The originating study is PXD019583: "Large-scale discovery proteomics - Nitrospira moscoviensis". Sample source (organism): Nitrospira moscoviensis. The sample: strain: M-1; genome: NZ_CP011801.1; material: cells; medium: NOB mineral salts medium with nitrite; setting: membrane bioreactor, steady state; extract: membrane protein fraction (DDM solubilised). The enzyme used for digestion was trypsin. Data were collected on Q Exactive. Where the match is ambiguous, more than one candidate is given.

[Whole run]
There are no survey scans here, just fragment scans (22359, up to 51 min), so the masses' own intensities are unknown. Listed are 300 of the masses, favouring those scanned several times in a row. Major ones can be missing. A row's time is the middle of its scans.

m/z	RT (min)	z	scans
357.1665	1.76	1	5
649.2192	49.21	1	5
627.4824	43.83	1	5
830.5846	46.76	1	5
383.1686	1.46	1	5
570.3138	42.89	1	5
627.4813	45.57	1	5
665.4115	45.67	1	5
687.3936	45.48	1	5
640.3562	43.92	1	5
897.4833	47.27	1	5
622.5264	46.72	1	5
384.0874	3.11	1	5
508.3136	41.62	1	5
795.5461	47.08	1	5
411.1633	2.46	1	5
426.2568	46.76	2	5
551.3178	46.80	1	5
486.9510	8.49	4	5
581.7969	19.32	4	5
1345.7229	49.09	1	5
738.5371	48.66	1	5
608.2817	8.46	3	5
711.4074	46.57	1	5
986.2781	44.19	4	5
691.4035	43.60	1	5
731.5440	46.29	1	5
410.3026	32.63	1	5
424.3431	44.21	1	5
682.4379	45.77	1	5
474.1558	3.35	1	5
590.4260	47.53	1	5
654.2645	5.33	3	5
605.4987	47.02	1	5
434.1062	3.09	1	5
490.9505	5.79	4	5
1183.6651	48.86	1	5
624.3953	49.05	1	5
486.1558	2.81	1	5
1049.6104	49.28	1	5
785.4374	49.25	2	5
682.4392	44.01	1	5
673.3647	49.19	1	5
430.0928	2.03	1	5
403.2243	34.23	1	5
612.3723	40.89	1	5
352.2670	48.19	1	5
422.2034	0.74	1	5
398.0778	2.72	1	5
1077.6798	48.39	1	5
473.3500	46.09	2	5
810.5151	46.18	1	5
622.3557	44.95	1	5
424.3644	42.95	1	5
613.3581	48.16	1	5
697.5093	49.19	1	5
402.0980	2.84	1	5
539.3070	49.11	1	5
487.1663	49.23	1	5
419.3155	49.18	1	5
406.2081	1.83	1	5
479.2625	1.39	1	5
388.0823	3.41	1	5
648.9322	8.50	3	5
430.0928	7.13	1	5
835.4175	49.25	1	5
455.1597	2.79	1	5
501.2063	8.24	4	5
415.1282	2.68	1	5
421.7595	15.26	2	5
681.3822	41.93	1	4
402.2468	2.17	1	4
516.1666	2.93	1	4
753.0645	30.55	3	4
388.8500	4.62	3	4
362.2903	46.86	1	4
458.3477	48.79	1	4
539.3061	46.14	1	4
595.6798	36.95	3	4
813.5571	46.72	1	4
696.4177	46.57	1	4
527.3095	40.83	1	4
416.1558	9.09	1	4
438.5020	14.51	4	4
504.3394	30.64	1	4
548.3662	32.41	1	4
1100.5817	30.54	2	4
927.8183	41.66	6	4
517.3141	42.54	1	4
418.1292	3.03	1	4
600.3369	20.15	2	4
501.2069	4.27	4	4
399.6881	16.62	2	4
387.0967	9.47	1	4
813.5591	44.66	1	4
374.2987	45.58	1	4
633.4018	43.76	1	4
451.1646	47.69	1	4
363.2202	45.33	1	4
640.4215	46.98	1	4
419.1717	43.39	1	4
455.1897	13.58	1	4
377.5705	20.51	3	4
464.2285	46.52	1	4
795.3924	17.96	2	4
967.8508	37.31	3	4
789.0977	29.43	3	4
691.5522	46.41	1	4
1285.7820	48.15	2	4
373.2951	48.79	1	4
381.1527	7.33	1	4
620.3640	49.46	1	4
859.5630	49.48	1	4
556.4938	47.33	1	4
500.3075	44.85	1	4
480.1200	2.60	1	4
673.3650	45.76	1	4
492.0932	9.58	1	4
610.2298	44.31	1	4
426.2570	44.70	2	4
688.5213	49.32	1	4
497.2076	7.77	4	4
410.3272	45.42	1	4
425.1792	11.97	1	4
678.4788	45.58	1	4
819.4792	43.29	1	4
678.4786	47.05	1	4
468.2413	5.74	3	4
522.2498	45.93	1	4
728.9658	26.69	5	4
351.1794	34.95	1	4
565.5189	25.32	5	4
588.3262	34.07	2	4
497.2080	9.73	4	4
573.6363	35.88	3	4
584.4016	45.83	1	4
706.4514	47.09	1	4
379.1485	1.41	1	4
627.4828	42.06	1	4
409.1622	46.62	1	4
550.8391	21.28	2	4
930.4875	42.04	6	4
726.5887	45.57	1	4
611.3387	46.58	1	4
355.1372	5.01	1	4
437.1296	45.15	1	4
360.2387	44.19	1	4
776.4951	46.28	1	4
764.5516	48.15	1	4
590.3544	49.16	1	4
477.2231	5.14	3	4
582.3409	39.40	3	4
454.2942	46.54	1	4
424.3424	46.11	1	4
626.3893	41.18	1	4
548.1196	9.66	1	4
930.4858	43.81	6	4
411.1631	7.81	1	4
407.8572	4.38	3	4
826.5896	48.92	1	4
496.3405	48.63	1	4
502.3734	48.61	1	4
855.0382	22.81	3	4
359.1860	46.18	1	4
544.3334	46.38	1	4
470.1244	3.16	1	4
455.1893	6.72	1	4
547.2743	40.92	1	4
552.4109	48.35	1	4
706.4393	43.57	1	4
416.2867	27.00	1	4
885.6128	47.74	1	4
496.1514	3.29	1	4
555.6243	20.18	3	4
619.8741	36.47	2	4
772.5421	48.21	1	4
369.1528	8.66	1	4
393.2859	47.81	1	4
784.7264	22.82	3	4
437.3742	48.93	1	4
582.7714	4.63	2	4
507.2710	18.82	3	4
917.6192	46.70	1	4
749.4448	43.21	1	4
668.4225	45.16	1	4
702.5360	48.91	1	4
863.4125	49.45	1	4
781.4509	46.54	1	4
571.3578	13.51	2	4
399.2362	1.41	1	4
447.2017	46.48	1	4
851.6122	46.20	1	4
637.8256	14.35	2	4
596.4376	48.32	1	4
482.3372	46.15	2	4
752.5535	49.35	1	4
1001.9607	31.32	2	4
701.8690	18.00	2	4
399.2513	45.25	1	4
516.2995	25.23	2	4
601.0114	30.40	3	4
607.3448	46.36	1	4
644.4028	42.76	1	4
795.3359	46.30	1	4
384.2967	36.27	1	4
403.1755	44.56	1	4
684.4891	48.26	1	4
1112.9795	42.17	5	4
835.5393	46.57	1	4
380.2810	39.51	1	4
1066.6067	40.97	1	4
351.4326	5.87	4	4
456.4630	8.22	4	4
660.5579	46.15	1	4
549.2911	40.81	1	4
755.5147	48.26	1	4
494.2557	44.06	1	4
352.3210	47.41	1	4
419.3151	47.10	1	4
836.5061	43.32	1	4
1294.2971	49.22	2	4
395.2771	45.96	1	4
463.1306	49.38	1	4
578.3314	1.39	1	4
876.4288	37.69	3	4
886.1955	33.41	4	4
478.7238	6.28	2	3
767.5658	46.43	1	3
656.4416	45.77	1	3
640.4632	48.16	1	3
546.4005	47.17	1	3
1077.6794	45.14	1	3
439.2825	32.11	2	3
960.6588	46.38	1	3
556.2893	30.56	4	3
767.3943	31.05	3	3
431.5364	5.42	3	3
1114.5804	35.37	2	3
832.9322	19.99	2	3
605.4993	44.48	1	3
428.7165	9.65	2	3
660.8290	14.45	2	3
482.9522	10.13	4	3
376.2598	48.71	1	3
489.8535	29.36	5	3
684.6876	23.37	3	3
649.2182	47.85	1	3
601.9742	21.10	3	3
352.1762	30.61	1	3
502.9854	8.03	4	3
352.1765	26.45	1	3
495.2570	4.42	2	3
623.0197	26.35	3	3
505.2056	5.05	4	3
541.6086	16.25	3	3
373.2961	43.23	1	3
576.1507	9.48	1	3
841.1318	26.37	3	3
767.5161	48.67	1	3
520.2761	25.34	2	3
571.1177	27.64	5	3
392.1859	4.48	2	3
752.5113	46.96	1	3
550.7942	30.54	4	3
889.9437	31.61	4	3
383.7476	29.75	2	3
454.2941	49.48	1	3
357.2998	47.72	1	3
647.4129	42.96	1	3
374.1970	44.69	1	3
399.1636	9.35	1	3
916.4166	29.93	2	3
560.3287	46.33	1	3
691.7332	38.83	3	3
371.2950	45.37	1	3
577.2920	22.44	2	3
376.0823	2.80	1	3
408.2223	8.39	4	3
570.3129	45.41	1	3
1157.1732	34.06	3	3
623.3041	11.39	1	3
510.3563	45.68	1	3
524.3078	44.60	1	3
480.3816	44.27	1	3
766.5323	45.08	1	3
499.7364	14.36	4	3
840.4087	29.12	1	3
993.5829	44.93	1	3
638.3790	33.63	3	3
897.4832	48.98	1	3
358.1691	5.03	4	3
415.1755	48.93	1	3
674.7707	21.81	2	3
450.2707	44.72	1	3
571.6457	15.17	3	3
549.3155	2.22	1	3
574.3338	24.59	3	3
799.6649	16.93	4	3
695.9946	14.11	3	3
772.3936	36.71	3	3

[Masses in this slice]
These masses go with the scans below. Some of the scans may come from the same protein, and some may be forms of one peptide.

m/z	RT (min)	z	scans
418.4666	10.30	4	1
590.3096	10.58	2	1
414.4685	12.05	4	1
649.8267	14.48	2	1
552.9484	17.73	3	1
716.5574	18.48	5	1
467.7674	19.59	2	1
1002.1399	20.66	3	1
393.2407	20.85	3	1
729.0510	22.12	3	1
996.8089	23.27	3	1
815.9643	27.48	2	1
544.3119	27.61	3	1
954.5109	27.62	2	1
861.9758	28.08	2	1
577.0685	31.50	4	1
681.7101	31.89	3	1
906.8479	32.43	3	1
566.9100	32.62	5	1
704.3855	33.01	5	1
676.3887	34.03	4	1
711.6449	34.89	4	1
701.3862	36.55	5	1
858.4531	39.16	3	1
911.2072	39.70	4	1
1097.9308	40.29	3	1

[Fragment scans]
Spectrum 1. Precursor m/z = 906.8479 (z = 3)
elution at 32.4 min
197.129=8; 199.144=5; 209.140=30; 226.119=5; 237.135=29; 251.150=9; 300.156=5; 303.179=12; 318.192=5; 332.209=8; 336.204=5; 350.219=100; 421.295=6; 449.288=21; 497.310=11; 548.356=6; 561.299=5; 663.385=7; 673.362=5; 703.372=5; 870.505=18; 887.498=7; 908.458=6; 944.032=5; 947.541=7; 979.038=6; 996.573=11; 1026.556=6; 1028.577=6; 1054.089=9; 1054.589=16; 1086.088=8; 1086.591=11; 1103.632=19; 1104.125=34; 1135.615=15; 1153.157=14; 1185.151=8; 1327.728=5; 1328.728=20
Best match: VLHVVDVAGLRAPFM(+15.99)VQPVIVGTER, probability 0.90
Protein: Putative Universal stress protein UspA (NITMOv2_3819, A0A0K2GH77)
Assigned peaks: 350.219 -> b3, 449.288 -> b4, 870.505 -> y8, 1054.589 -> y20-CH4SO²⁺ 13C, 1135.615 -> y21²⁺, 1153.157 -> y22-CH4SO²⁺, 1086.591 -> y20²⁺ 13C, 996.573 -> y19-CH4SO²⁺, 1054.089 -> y20-CH4SO²⁺, 332.209 -> b3-H2O, 1086.088 -> y20²⁺, 1185.151 -> y22²⁺, 663.385 -> b6, 421.295 -> a4, 548.356 -> b5, 1028.577 -> y19²⁺, 979.038 -> y18²⁺, 336.204 -> internal HVV, 561.299 -> y5

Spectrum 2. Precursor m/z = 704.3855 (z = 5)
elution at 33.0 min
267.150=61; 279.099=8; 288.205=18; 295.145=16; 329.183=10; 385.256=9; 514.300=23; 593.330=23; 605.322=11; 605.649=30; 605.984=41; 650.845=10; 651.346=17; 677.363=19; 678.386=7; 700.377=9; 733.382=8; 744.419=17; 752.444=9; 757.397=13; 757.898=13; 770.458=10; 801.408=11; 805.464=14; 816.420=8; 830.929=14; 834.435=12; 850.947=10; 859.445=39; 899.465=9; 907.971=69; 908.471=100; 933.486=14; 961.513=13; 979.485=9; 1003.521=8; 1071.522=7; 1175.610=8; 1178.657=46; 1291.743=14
Best match: TINPTPGGPDREPLM(+15.99)VTVVHVLPYLKYPELR, probability 0.60
Protein: Putative Universal stress protein UspA (NITMOv2_3819, A0A0K2GH77), if the peptide is right
Assigned peaks: 1178.657 -> y9, 514.300 -> y4, 677.363 -> y5, 288.205 -> y2, 805.464 -> y6, 1291.743 -> y10, 329.183 -> b3

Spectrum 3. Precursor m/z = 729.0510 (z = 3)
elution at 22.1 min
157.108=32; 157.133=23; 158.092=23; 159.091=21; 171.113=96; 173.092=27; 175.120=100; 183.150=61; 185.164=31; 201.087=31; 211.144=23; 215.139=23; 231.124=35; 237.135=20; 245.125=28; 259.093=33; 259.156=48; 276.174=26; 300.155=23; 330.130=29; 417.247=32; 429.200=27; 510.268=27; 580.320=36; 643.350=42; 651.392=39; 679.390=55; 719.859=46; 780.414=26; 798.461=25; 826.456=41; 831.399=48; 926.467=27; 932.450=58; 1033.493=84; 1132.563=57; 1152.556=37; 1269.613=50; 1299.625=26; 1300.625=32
Best match: VAEELVFKHVTTGAGNDLER, probability 0.99
Protein: ATP-dependent zinc metalloprotease FtsH (ftsH, A0A0K2GB75)
Assigned peaks: 175.120 -> y1, 171.113 -> b2, 1033.493 -> y10, 932.450 -> y9, 1132.563 -> y11, 1269.613 -> y12, 831.399 -> y8, 157.108 -> y1-H2O, 417.247 -> y3, 330.130 -> internal AEE, 429.200 -> b4, 158.092 -> y1-NH3, 300.155 -> b3

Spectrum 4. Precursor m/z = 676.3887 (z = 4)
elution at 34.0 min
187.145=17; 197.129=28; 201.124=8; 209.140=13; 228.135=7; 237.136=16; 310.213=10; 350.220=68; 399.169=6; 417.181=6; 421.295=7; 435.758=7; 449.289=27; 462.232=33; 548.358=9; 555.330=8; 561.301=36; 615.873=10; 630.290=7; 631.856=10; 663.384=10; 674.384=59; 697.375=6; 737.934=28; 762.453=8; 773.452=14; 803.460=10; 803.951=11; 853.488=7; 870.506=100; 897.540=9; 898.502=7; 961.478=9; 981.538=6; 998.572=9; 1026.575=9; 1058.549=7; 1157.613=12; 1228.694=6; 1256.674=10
Compared with scan 1, the neutral mass is about 16.00 Da lighter. The peaks in common include that scan's b3, b4, b5, b6, y5 and y8.
Best match: VLHVVDVAGLRAPFMVQPVIVGTER, probability 0.99
Protein: Putative Universal stress protein UspA (NITMOv2_3819, A0A0K2GH77)
Assigned peaks: 870.506 -> y8, 350.220 -> b3, 674.384 -> y6, 561.301 -> y5, 462.232 -> y4, 737.934 -> b14²⁺, 197.129 -> internal PV, 449.289 -> b4, 237.136 -> internal HV, 773.452 -> y7, 209.140 -> internal HV-CO, 310.213 -> internal PVI, 663.384 -> b6, 803.460 -> b15²⁺, 615.873 -> b12²⁺, 998.572 -> y9, 548.358 -> b5, 762.453 -> b7, 228.135 -> internal VQ, 421.295 -> a4, 435.758 -> y8²⁺, 853.488 -> y8-NH3, 898.502 -> y16-NH3²⁺, 981.538 -> y9-NH3

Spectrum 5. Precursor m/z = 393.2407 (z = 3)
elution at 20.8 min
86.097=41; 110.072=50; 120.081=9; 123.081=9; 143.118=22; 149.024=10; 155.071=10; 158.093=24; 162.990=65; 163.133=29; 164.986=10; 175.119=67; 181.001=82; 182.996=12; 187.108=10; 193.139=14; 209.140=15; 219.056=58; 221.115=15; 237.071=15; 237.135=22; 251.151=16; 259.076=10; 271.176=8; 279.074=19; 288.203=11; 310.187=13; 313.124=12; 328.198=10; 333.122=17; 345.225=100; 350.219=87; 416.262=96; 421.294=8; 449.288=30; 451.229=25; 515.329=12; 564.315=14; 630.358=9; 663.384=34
Relative to scan 4, this peptide measures about 1524.83 Da lighter. The peaks in common include scan 4's b3, b4 and b6.
Best match: VLHVVDVAGLR, probability 0.99
Protein: Putative Universal stress protein UspA (NITMOv2_3819, A0A0K2GH77)
Assigned peaks: 345.225 -> y3, 416.262 -> y4, 350.219 -> b3, 175.119 -> y1, 110.072 -> imm. H, 86.097 -> imm. L/I, 663.384 -> b6, 449.288 -> b4, 451.229 -> internal HVVD, 158.093 -> y1-NH3, 237.135 -> internal HV, 251.151 -> internal LH, 209.140 -> internal HV-CO, 515.329 -> y5, 288.203 -> y2, 328.198 -> y3-NH3, 630.358 -> y6, 271.176 -> y2-NH3, 421.294 -> a4

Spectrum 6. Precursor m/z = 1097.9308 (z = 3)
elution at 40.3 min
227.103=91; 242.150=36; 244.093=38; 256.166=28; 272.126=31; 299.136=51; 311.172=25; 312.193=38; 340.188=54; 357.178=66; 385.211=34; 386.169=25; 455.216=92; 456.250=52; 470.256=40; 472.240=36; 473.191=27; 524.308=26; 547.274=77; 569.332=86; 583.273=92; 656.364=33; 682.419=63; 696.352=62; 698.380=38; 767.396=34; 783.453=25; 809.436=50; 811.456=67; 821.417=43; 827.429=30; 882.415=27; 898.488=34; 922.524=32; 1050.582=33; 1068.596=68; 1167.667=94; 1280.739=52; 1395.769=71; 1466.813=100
Best match: ALAEALLEKEVLDAPEIDQILLQSSSQTVPA, probability 0.90
Protein: ATP-dependent zinc metalloprotease FtsH (ftsH, A0A0K2GB75)
Assigned peaks: 1466.813 -> b14, 1167.667 -> b11, 455.216 -> internal PEID, 583.273 -> internal PEIDQ, 227.103 -> internal PE, 569.332 -> b6, 1395.769 -> b13, 1068.596 -> b10, 811.456 -> b8, 357.178 -> internal IDQ, 682.419 -> b7, 340.188 -> internal PEI, 456.250 -> b5, 1280.739 -> b12, 698.380 -> b13²⁺, 244.093 -> internal DQ, 242.150 -> internal QI, 385.211 -> b4, 1050.582 -> b10-H2O, 922.524 -> b9-NH3, 272.126 -> internal AEA, 256.166 -> b3

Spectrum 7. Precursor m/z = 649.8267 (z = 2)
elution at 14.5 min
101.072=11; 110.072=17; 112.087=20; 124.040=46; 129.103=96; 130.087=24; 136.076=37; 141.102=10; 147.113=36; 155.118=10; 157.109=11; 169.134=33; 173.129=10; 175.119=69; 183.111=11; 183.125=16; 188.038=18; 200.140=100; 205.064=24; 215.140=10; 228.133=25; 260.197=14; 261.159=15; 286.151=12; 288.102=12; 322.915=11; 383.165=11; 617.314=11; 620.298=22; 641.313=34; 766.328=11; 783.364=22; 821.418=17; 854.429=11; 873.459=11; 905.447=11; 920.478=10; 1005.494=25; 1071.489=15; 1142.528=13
Best match: RANMFYVNQR, probability 0.99
Protein: Small ribosomal subunit protein uS2 (rpsB, A0A0K2GB56)
Assigned peaks: 175.119 -> y1, 136.076 -> imm. Y, 641.313 -> parent-NH3²⁺, 783.364 -> b6, 620.298 -> b5, 112.087 -> imm. R-NH3, 1071.489 -> y8, 1142.528 -> y9, 286.151 -> y2-NH3, 766.328 -> b6-NH3, 157.109 -> y1-H2O, 101.072 -> imm. Q

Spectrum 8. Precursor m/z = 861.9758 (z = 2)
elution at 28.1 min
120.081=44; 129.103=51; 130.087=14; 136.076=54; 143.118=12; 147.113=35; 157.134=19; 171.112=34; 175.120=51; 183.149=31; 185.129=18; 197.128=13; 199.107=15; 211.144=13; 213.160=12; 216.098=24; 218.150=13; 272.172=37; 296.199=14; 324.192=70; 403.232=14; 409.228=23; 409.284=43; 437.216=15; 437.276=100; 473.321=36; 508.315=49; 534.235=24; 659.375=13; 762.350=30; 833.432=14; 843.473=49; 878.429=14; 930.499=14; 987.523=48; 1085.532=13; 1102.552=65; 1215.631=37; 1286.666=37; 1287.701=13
Best match: (-17.03)-QIVLAIDGSPASDKAVR, probability 0.99
Protein: Putative Universal stress protein UspA (NITMOv2_3819, A0A0K2GH77)
Assigned peaks: 437.276 -> b4, 324.192 -> b3, 1102.552 -> y11, 175.120 -> y1, 843.473 -> y8, 508.315 -> b5, 987.523 -> y10, 409.284 -> a4, 1215.631 -> y12, 1286.666 -> y13, 473.321 -> y4, 171.112 -> internal AV, 157.134 -> internal LA-CO, 185.129 -> internal LA, 930.499 -> y9, 296.199 -> a3, 1085.532 -> y11-NH3, 197.128 -> a2, 143.118 -> internal AV-CO, 213.160 -> internal IV

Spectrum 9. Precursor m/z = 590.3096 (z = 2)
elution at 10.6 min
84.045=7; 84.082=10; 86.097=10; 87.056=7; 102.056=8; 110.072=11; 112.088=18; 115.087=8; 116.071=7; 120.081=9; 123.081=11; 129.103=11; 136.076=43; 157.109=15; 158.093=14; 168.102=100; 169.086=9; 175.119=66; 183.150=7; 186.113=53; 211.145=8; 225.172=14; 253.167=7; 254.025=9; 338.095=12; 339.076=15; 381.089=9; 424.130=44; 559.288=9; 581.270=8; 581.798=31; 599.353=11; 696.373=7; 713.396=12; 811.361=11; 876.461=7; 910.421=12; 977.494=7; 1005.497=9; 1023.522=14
Best match: RLVTENYER, probability 0.99
Protein: ATP-dependent zinc metalloprotease FtsH (ftsH, A0A0K2GB75)
Assigned peaks: 175.119 -> y1, 136.076 -> imm. Y, 581.798 -> parent-NH3²⁺, 112.088 -> imm. R-NH3, 157.109 -> y1-H2O, 1023.522 -> y8, 158.093 -> y1-NH3, 910.421 -> y7, 713.396 -> b6, 599.353 -> b5, 811.361 -> y6, 86.097 -> imm. L/I, 1005.497 -> b8, 102.056 -> imm. E, 581.270 -> y4, 84.045 -> imm. E-H2O, 876.461 -> b7, 87.056 -> imm. N, 253.167 -> b2-NH3, 696.373 -> b6-NH3

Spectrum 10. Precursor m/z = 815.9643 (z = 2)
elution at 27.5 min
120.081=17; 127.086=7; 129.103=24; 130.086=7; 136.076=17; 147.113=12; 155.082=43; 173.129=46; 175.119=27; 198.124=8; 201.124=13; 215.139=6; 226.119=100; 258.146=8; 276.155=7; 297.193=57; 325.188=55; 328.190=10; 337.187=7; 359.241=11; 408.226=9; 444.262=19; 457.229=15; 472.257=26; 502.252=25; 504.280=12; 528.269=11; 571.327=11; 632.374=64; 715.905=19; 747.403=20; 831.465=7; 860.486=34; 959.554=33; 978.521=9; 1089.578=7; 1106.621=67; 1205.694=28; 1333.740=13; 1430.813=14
Best match: SLPGAVFVLDTRVEK, probability 0.99
Protein: Small ribosomal subunit protein uS2 (rpsB, A0A0K2GB56)
Assigned peaks: 226.119 -> internal PGA, 1106.621 -> y9, 632.374 -> y5, 325.188 -> internal PGAV, 173.129 -> a2, 155.082 -> internal PG, 860.486 -> y7, 959.554 -> y8, 1205.694 -> y10, 472.257 -> internal PGAVF, 129.103 -> y1-H2O, 747.403 -> y6, 715.905 -> y13²⁺, 120.081 -> imm. F, 1430.813 -> y13, 201.124 -> b2, 1333.740 -> y12, 147.113 -> y1, 571.327 -> internal PGAVFV, 328.190 -> internal VLD, 408.226 -> b5-H2O, 258.146 -> y2-H2O, 337.187 -> b4-H2O, 130.086 -> y1-NH3, 276.155 -> y2, 127.086 -> internal PG-CO

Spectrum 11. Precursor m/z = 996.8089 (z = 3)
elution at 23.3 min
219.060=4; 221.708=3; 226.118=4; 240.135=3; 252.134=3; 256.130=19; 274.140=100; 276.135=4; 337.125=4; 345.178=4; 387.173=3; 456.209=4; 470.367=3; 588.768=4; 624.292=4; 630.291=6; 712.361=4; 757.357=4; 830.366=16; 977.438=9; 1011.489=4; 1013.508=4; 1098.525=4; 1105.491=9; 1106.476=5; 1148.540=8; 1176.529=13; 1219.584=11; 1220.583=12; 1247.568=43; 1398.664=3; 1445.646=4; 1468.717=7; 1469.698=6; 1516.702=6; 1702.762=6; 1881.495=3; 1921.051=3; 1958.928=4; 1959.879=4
Best match: SQREEAEFQAAPTAGEKQPAMSLEGAPAS, probability 0.90
Protein: Small ribosomal subunit protein uS2 (rpsB, A0A0K2GB56)
Assigned peaks: 274.140 -> y3, 1247.568 -> b11, 256.130 -> y3-H2O, 830.366 -> b7, 1176.529 -> b10, 1220.583 -> b23-H2O²⁺, 977.438 -> b8, 1105.491 -> b9, 1148.540 -> a10, 1516.702 -> b14, 1702.762 -> b16, 630.291 -> b5, 456.209 -> internal PTAGE, 588.768 -> b10²⁺, 1958.928 -> b18, 276.135 -> internal FQ, 345.178 -> y4, 624.292 -> b11²⁺, 226.118 -> internal QP, 240.135 -> internal AAP, 1398.664 -> y14-NH3, 387.173 -> internal PAMS

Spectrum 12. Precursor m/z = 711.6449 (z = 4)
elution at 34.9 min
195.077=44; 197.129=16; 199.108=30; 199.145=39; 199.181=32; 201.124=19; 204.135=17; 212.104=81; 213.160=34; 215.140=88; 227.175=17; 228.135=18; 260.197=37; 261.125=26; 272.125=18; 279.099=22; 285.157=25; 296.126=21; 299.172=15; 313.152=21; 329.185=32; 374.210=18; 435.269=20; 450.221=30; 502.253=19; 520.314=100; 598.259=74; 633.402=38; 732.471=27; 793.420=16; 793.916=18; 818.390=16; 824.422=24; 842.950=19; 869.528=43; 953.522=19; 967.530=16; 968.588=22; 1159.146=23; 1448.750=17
Best match: TINPTPGGPDREPLMVTVVHVLPYLK, probability 0.90
Protein: Putative Universal stress protein UspA (NITMOv2_3819, A0A0K2GH77)
Assigned peaks: 520.314 -> y4, 215.140 -> b2, 212.104 -> internal PGG, 869.528 -> y7, 633.402 -> y5, 260.197 -> y2, 329.185 -> b3, 732.471 -> y6, 1159.146 -> y21²⁺, 968.588 -> y8, 313.152 -> internal NPT, 435.269 -> y7²⁺, 374.210 -> internal LPY, 197.129 -> b2-H2O

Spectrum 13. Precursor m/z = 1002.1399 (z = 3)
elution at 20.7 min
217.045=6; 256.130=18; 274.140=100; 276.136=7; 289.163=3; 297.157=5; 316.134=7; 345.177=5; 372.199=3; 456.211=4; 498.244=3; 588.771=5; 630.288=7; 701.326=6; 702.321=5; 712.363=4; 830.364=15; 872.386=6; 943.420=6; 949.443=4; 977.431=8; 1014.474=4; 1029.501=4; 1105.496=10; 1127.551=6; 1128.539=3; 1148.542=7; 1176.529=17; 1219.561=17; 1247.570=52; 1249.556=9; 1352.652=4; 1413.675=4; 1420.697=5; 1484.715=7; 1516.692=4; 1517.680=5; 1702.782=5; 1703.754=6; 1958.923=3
Against scan 11, this peptide measures about 15.99 Da heavier. Recurring here: scan 11's b10, b10²⁺, b11, b14, b16, b18, y3 and y4.
Best match: SQREEAEFQAAPTAGEKQPAM(+15.99)SLEGAPAS, probability 0.99
Protein: Small ribosomal subunit protein uS2 (rpsB, A0A0K2GB56)
Assigned peaks: 274.140 -> y3, 1247.570 -> b11, 256.130 -> y3-H2O, 1176.529 -> b10, 830.364 -> b7, 1105.496 -> b9, 977.431 -> b8, 276.136 -> internal FQ, 316.134 -> internal PAM(+15.99), 630.288 -> b5, 1148.542 -> a10, 701.326 -> b6, 345.177 -> y4, 588.771 -> b10²⁺, 297.157 -> internal QPA, 1702.782 -> b16, 456.211 -> internal PTAGE, 949.443 -> y10, 1413.675 -> y14-H2O, 1014.474 -> y21²⁺, 1516.692 -> b14, 1958.923 -> b18, 372.199 -> b3, 1128.539 -> b21-H2O²⁺
Further peaks fit a co-eluting peptide: TLSTQSSAVLAAGGPEQDGGR (2+), giving 289.163 -> y3, 872.386 -> y9, 943.420 -> y10, 1127.551 -> y12

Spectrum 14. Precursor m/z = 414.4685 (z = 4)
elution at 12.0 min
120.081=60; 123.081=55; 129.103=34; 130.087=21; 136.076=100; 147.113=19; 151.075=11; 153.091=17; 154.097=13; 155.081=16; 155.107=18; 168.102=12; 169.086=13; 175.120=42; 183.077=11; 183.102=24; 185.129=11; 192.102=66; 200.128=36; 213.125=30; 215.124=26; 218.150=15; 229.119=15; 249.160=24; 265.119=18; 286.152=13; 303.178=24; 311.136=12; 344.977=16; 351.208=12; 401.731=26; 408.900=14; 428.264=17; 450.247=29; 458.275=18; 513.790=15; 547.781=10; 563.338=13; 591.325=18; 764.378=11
Best match: RVTAYHEAGHALMAK, probability 0.90
Protein: ATP-dependent zinc metalloprotease FtsH (ftsH, A0A0K2GB75)
Assigned peaks: 136.076 -> imm. Y, 129.103 -> y1-H2O, 130.087 -> y1-NH3, 147.113 -> y1, 591.325 -> b5, 428.264 -> b4, 218.150 -> y2

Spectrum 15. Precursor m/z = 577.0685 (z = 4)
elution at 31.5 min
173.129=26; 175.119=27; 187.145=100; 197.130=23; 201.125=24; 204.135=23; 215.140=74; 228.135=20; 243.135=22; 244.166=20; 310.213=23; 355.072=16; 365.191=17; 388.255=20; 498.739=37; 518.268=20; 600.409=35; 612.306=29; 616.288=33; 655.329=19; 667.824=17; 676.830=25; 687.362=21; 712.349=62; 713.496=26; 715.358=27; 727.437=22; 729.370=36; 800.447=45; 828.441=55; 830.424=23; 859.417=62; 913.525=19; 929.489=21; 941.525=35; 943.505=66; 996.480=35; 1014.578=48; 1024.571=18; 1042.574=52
Best match: GVVTIKELLEAGVHFGHQTNR, probability 0.90
Protein: Small ribosomal subunit protein uS2 (rpsB, A0A0K2GB56)
Assigned peaks: 712.349 -> y6, 859.417 -> y7, 498.739 -> y8²⁺, 996.480 -> y8, 612.306 -> y11²⁺, 175.119 -> y1, 676.830 -> y12²⁺, 727.437 -> b7, 518.268 -> y4, 228.135 -> internal AGV, 655.329 -> y5, 667.824 -> y12-H2O²⁺, 365.191 -> internal AGVH

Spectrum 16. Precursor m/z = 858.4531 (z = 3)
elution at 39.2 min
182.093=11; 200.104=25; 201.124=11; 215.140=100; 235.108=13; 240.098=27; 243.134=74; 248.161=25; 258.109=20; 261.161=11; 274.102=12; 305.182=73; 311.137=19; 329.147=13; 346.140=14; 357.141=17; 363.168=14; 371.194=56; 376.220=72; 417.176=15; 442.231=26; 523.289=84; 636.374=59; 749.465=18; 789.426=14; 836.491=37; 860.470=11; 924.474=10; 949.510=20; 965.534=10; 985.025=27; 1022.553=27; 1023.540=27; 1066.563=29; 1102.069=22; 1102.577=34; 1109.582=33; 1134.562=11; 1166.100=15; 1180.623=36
Best match: LEQAYAFVRDTVASGESILFAGTK, probability 0.99
Protein: Small ribosomal subunit protein uS2 (rpsB, A0A0K2GB56)
Assigned peaks: 215.140 -> a2, 523.289 -> y5, 243.134 -> b2, 305.182 -> y3, 376.220 -> y4, 636.374 -> y6, 371.194 -> b3, 836.491 -> y8, 1180.623 -> y12, 1102.577 -> y21²⁺ 13C, 1109.582 -> y11, 1066.563 -> y20²⁺, 240.098 -> internal EQ-H2O, 985.025 -> y19²⁺, 1022.553 -> y10, 442.231 -> b4, 248.161 -> y2, 200.104 -> internal QA, 1102.069 -> y21²⁺, 258.109 -> internal EQ, 949.510 -> y18²⁺, 311.137 -> internal EQA-H2O, 749.465 -> y7, 1166.100 -> y22²⁺, 363.168 -> internal QAY, 235.108 -> internal AY, 329.147 -> internal EQA, 274.102 -> internal SGE, 261.161 -> internal LF, 201.124 -> internal TV, 965.534 -> y9

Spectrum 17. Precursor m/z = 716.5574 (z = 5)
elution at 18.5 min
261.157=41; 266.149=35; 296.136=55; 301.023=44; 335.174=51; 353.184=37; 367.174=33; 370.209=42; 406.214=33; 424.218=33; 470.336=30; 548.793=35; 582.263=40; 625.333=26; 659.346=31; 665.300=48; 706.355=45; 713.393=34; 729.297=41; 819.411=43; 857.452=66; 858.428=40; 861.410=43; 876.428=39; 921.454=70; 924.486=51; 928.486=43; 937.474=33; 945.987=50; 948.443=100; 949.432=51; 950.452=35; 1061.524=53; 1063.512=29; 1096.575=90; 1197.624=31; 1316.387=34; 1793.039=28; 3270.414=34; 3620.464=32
Best match: none found

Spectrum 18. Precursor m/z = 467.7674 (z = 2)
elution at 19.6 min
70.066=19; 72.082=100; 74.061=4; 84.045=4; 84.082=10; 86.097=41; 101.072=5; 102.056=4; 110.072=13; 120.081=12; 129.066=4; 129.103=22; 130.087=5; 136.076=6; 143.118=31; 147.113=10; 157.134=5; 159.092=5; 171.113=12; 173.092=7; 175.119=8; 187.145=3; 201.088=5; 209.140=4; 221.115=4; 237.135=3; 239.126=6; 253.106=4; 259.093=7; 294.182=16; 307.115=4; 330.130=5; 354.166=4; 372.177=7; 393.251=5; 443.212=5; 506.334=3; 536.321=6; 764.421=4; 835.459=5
Best match: VAEELVFK, probability 0.99
Protein: ATP-dependent zinc metalloprotease FtsH (ftsH, A0A0K2GB75)
Assigned peaks: 72.082 -> imm. V, 86.097 -> imm. L/I, 143.118 -> a2, 129.103 -> y1-H2O, 294.182 -> y2, 171.113 -> b2, 120.081 -> imm. F, 147.113 -> y1, 84.082 -> imm. K-NH3, 372.177 -> internal EEL, 173.092 -> internal AE-CO, 259.093 -> internal EE, 330.130 -> internal AEE, 835.459 -> y7, 201.088 -> internal AE, 393.251 -> y3, 130.087 -> y1-NH3, 443.212 -> internal AEEL, 764.421 -> y6, 354.166 -> internal EEL-H2O, 102.056 -> imm. E, 84.045 -> imm. E-H2O, 506.334 -> y4

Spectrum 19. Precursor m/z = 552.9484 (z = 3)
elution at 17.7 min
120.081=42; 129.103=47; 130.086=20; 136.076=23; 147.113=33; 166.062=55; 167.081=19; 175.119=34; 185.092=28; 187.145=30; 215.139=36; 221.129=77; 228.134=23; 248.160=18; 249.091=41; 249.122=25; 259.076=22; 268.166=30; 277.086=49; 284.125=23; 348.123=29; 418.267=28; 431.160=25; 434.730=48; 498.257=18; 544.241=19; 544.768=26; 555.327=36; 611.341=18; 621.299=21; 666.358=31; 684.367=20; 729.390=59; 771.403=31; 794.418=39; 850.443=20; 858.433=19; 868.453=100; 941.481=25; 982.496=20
Best match: M(+15.99)EATLLNPSEHGLTK, probability 0.99
Protein: Small ribosomal subunit protein uS2 (rpsB, A0A0K2GB56)
Assigned peaks: 868.453 -> y8, 277.086 -> b2, 434.730 -> y8²⁺, 129.103 -> y1-H2O, 249.091 -> a2, 555.327 -> y5, 215.139 -> internal TL, 147.113 -> y1, 771.403 -> y7, 666.358 -> y6-H2O, 187.145 -> internal TL-CO, 348.123 -> b3, 185.092 -> internal PS, 418.267 -> y4, 431.160 -> b4-H2O, 284.125 -> b3-CH4SO, 228.134 -> internal LN, 259.076 -> b2-H2O, 621.299 -> internal PSEHGL, 684.367 -> y6, 982.496 -> y9, 130.086 -> y1-NH3, 850.443 -> y8-H2O, 167.081 -> internal PS-H2O, 544.241 -> b5-H2O, 611.341 -> b6-CH4SO, 498.257 -> b5-CH4SO, 248.160 -> y2

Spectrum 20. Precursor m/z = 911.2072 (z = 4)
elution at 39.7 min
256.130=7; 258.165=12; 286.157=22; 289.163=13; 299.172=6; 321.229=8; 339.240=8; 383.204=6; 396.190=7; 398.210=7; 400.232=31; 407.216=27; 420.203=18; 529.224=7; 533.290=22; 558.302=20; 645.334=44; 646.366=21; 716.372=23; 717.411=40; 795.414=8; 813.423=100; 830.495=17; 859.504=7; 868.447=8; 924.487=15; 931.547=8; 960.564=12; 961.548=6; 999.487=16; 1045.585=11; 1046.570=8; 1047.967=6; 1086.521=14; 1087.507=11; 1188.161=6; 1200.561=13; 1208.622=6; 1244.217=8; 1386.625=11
Best match: ALGVTM(+15.99)QLPTDDRHNYSQEFLYNTLAILMGGR selected as M+1, probability 0.65; or ALGVTM(+15.99)QLPTDDRHN(+0.98)YSQEFLYNTLAILMGGR, probability 0.15
Either deamidation, or the instrument picked a heavier isotope.
Protein: ATP-dependent zinc metalloprotease FtsH (ftsH, A0A0K2GB75), if the peptide is right
Assigned peaks (top candidate): 813.423 -> b8-NH3, 717.411 -> y7, 533.290 -> y5, 646.366 -> y6, 420.203 -> y4, 830.495 -> y8, 289.163 -> y3, 1045.585 -> y10, 931.547 -> y9

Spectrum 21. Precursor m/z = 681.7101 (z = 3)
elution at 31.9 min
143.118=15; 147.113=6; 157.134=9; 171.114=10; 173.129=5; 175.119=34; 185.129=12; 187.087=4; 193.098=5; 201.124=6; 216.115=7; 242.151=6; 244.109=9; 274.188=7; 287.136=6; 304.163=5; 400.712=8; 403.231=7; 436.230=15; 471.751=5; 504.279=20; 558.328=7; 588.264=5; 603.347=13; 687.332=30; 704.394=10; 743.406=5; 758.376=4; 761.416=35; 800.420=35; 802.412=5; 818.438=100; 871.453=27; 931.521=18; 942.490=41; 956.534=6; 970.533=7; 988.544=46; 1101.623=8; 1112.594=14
Best match: KQSEDVLAALGLGGTVTVER, probability 0.99
Protein: Putative Universal stress protein UspA (NITMOv2_3819, A0A0K2GH77)
Assigned peaks: 818.438 -> y8, 988.544 -> y10, 942.490 -> b9, 761.416 -> y7, 800.420 -> b7, 175.119 -> y1, 687.332 -> b6, 871.453 -> b8, 504.279 -> y4, 931.521 -> y9, 436.230 -> b8²⁺, 143.118 -> internal LG-CO, 1112.594 -> b11, 603.347 -> y5, 185.129 -> internal LA, 704.394 -> y6, 171.114 -> internal LG, 157.134 -> internal LA-CO, 400.712 -> b7²⁺, 1101.623 -> y11, 970.533 -> y10-H2O, 403.231 -> y3, 242.151 -> internal ALG, 287.136 -> y2-NH3, 201.124 -> internal TV, 304.163 -> y2, 588.264 -> b5, 743.406 -> y7-H2O, 173.129 -> internal TV-CO, 471.751 -> b9²⁺

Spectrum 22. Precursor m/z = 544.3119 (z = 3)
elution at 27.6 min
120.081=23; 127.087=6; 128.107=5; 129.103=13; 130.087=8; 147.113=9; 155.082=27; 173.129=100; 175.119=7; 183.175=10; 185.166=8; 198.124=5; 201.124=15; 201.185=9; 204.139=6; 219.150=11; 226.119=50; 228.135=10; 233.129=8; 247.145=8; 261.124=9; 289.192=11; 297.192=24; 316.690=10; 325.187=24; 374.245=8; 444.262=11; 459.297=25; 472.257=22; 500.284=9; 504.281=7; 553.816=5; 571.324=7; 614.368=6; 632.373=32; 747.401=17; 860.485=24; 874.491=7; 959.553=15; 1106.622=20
The same neutral mass as scan 10, in a different charge state and at about the same time. Recurring here: scan 10's b2, y1, y5, y6, y7, y8 and y9.
Best match: SLPGAVFVLDTRVEK, probability 0.99
Protein: Small ribosomal subunit protein uS2 (rpsB, A0A0K2GB56)
Assigned peaks: 173.129 -> a2, 226.119 -> internal PGA, 632.373 -> y5, 155.082 -> internal PG, 459.297 -> internal VFVL, 860.485 -> y7, 325.187 -> internal PGAV, 120.081 -> imm. F, 472.257 -> internal PGAVF, 1106.622 -> y9, 747.401 -> y6, 201.124 -> b2, 959.553 -> y8, 129.103 -> y1-H2O, 219.150 -> internal VF-CO, 316.690 -> y5²⁺, 228.135 -> internal GAV, 147.113 -> y1, 130.087 -> y1-NH3, 247.145 -> internal VF, 571.324 -> internal PGAVFV, 614.368 -> y5-H2O, 127.087 -> internal PG-CO, 553.816 -> y9²⁺

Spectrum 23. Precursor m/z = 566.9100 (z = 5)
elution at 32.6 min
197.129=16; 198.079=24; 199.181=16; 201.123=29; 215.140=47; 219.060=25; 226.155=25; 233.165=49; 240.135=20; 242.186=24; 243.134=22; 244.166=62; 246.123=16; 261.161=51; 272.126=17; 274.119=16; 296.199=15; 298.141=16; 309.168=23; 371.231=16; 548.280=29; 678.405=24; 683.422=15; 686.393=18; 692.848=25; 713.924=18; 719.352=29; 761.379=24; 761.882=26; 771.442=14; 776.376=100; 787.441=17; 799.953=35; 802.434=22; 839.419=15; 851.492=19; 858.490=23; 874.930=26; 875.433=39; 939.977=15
Best match: GVVTIKELLEAGVHFGHQTNRWNPK, probability 0.60
Protein: Small ribosomal subunit protein uS2 (rpsB, A0A0K2GB56), if the peptide is right
Assigned peaks: 244.166 -> y2, 761.882 -> y12²⁺ 13C, 692.848 -> y11²⁺, 226.155 -> y2-H2O, 761.379 -> y12²⁺, 839.419 -> y14²⁺

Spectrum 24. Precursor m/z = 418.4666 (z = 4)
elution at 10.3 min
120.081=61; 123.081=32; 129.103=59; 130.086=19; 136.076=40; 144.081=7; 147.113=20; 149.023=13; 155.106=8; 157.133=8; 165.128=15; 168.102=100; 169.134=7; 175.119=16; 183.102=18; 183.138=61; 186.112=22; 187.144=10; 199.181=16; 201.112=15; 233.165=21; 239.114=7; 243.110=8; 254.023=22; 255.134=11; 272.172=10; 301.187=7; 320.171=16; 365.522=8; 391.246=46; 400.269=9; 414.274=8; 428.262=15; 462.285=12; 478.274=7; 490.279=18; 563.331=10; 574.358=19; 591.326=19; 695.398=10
Against scan 14, the neutral mass is about 15.99 Da heavier. Recurring here: that scan's b4, b5 and y1.
Best match: RVTAYHEAGHALM(+15.99)AK, probability 0.90
Protein: ATP-dependent zinc metalloprotease FtsH (ftsH, A0A0K2GB75)
Assigned peaks: 120.081 -> b2-NH3²⁺, 129.103 -> y1-H2O, 136.076 -> imm. Y, 147.113 -> y1, 591.326 -> b5, 130.086 -> y1-NH3, 428.262 -> b4, 563.331 -> a5, 400.269 -> a4, 414.274 -> y4-CH4SO, 478.274 -> y4, 301.187 -> y3-CH4SO

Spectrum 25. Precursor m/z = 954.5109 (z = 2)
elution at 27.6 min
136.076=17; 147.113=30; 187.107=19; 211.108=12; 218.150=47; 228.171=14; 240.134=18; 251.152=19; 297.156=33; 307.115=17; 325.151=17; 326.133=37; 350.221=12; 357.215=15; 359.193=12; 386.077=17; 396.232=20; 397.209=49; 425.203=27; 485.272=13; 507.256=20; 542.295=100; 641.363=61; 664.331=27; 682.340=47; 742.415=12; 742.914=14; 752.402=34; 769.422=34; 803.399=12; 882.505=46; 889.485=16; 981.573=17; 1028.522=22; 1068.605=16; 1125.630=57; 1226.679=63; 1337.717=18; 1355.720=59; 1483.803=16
Best match: no confident match

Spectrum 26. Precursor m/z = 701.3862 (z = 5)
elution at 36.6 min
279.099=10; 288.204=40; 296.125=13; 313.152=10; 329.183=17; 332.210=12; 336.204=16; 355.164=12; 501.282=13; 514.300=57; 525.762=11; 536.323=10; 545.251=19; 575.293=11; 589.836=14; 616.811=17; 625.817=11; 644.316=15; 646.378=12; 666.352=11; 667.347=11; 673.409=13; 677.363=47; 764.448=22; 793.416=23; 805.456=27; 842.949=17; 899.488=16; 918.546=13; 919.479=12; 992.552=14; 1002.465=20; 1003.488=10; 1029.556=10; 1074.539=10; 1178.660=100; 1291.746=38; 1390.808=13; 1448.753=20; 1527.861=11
Best match: TINPTPGGPDREPLMVTVVHVLPYLKYPELR selected as M+1, probability 0.90
Protein: Putative Universal stress protein UspA (NITMOv2_3819, A0A0K2GH77)
Assigned peaks: 1178.660 -> y9, 514.300 -> y4, 677.363 -> y5, 288.204 -> y2, 1291.746 -> y10, 805.456 -> y6, 764.448 -> y12²⁺, 329.183 -> b3, 336.204 -> internal VVH, 589.836 -> y9²⁺, 992.552 -> y26³⁺, 1390.808 -> y11, 918.546 -> y7, 646.378 -> y10²⁺, 1527.861 -> y12, 313.152 -> internal NPT

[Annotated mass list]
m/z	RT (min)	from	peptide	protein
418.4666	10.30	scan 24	RVTAYHEAGHALM(+15.99)AK	ftsH
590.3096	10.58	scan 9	RLVTENYER	ftsH
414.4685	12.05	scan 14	RVTAYHEAGHALMAK	ftsH
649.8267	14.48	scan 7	RANMFYVNQR	rpsB
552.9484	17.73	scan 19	M(+15.99)EATLLNPSEHGLTK	rpsB
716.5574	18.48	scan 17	not assigned	-
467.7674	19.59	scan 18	VAEELVFK	ftsH
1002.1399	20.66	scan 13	SQREEAEFQAAPTAGEKQPAM(+15.99)SLEGAPAS	rpsB
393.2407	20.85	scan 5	VLHVVDVAGLR	Putative Universal stress protein UspA (A0A0K2GH77)
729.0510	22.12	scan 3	VAEELVFKHVTTGAGNDLER	ftsH
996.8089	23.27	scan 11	SQREEAEFQAAPTAGEKQPAMSLEGAPAS	rpsB
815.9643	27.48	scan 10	SLPGAVFVLDTRVEK	rpsB
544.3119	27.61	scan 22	SLPGAVFVLDTRVEK	rpsB
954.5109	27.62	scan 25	not assigned	-
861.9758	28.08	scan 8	(-17.03)-QIVLAIDGSPASDKAVR	Putative Universal stress protein UspA (A0A0K2GH77)
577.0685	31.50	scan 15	GVVTIKELLEAGVHFGHQTNR	rpsB
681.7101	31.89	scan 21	KQSEDVLAALGLGGTVTVER	Putative Universal stress protein UspA (A0A0K2GH77)
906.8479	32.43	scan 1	VLHVVDVAGLRAPFM(+15.99)VQPVIVGTER	Putative Universal stress protein UspA (A0A0K2GH77)
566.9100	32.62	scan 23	GVVTIKELLEAGVHFGHQTNRWNPK (uncertain)	rpsB, if the peptide is right
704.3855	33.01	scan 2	TINPTPGGPDREPLM(+15.99)VTVVHVLPYLKYPELR (uncertain)	Putative Universal stress protein UspA (A0A0K2GH77), if the peptide is right
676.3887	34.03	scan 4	VLHVVDVAGLRAPFMVQPVIVGTER	Putative Universal stress protein UspA (A0A0K2GH77)
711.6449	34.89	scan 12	TINPTPGGPDREPLMVTVVHVLPYLK	Putative Universal stress protein UspA (A0A0K2GH77)
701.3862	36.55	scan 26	TINPTPGGPDREPLMVTVVHVLPYLKYPELR selected as M+1	Putative Universal stress protein UspA (A0A0K2GH77)
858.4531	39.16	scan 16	LEQAYAFVRDTVASGESILFAGTK	rpsB
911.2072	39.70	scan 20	ALGVTM(+15.99)QLPTDDRHNYSQEFLYNTLAILMGGR selected as M+1 (uncertain)	ftsH, if the peptide is right
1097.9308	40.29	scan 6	ALAEALLEKEVLDAPEIDQILLQSSSQTVPA	ftsH

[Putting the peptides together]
- Scans 1, 4, 5, 8, 12, 21 and 26: 6 peptides of Putative Universal stress protein UspA (NITMOv2_3819, A0A0K2GH77). These scans cover residues 33-57, 75-94, 154-170 and 175-205 of its 285 residues. Scan 2 may belong here too.
- Scans 3, 6, 9, 14, 18 and 24: 5 peptides of ATP-dependent zinc metalloprotease FtsH (ftsH, A0A0K2GB75). These scans cover residues 411-425, 476-495, 551-559 and 573-603 of its 603 residues. Scan 20 may belong here too.
- Scans 7, 10, 11, 13, 15, 16, 19 and 22: 6 peptides of Small ribosomal subunit protein uS2 (rpsB, A0A0K2GB56). These scans cover residues 2-22, 50-73, 86-95, 117-131, 156-170 and 229-257 of its 257 residues. Scan 23 may belong here too.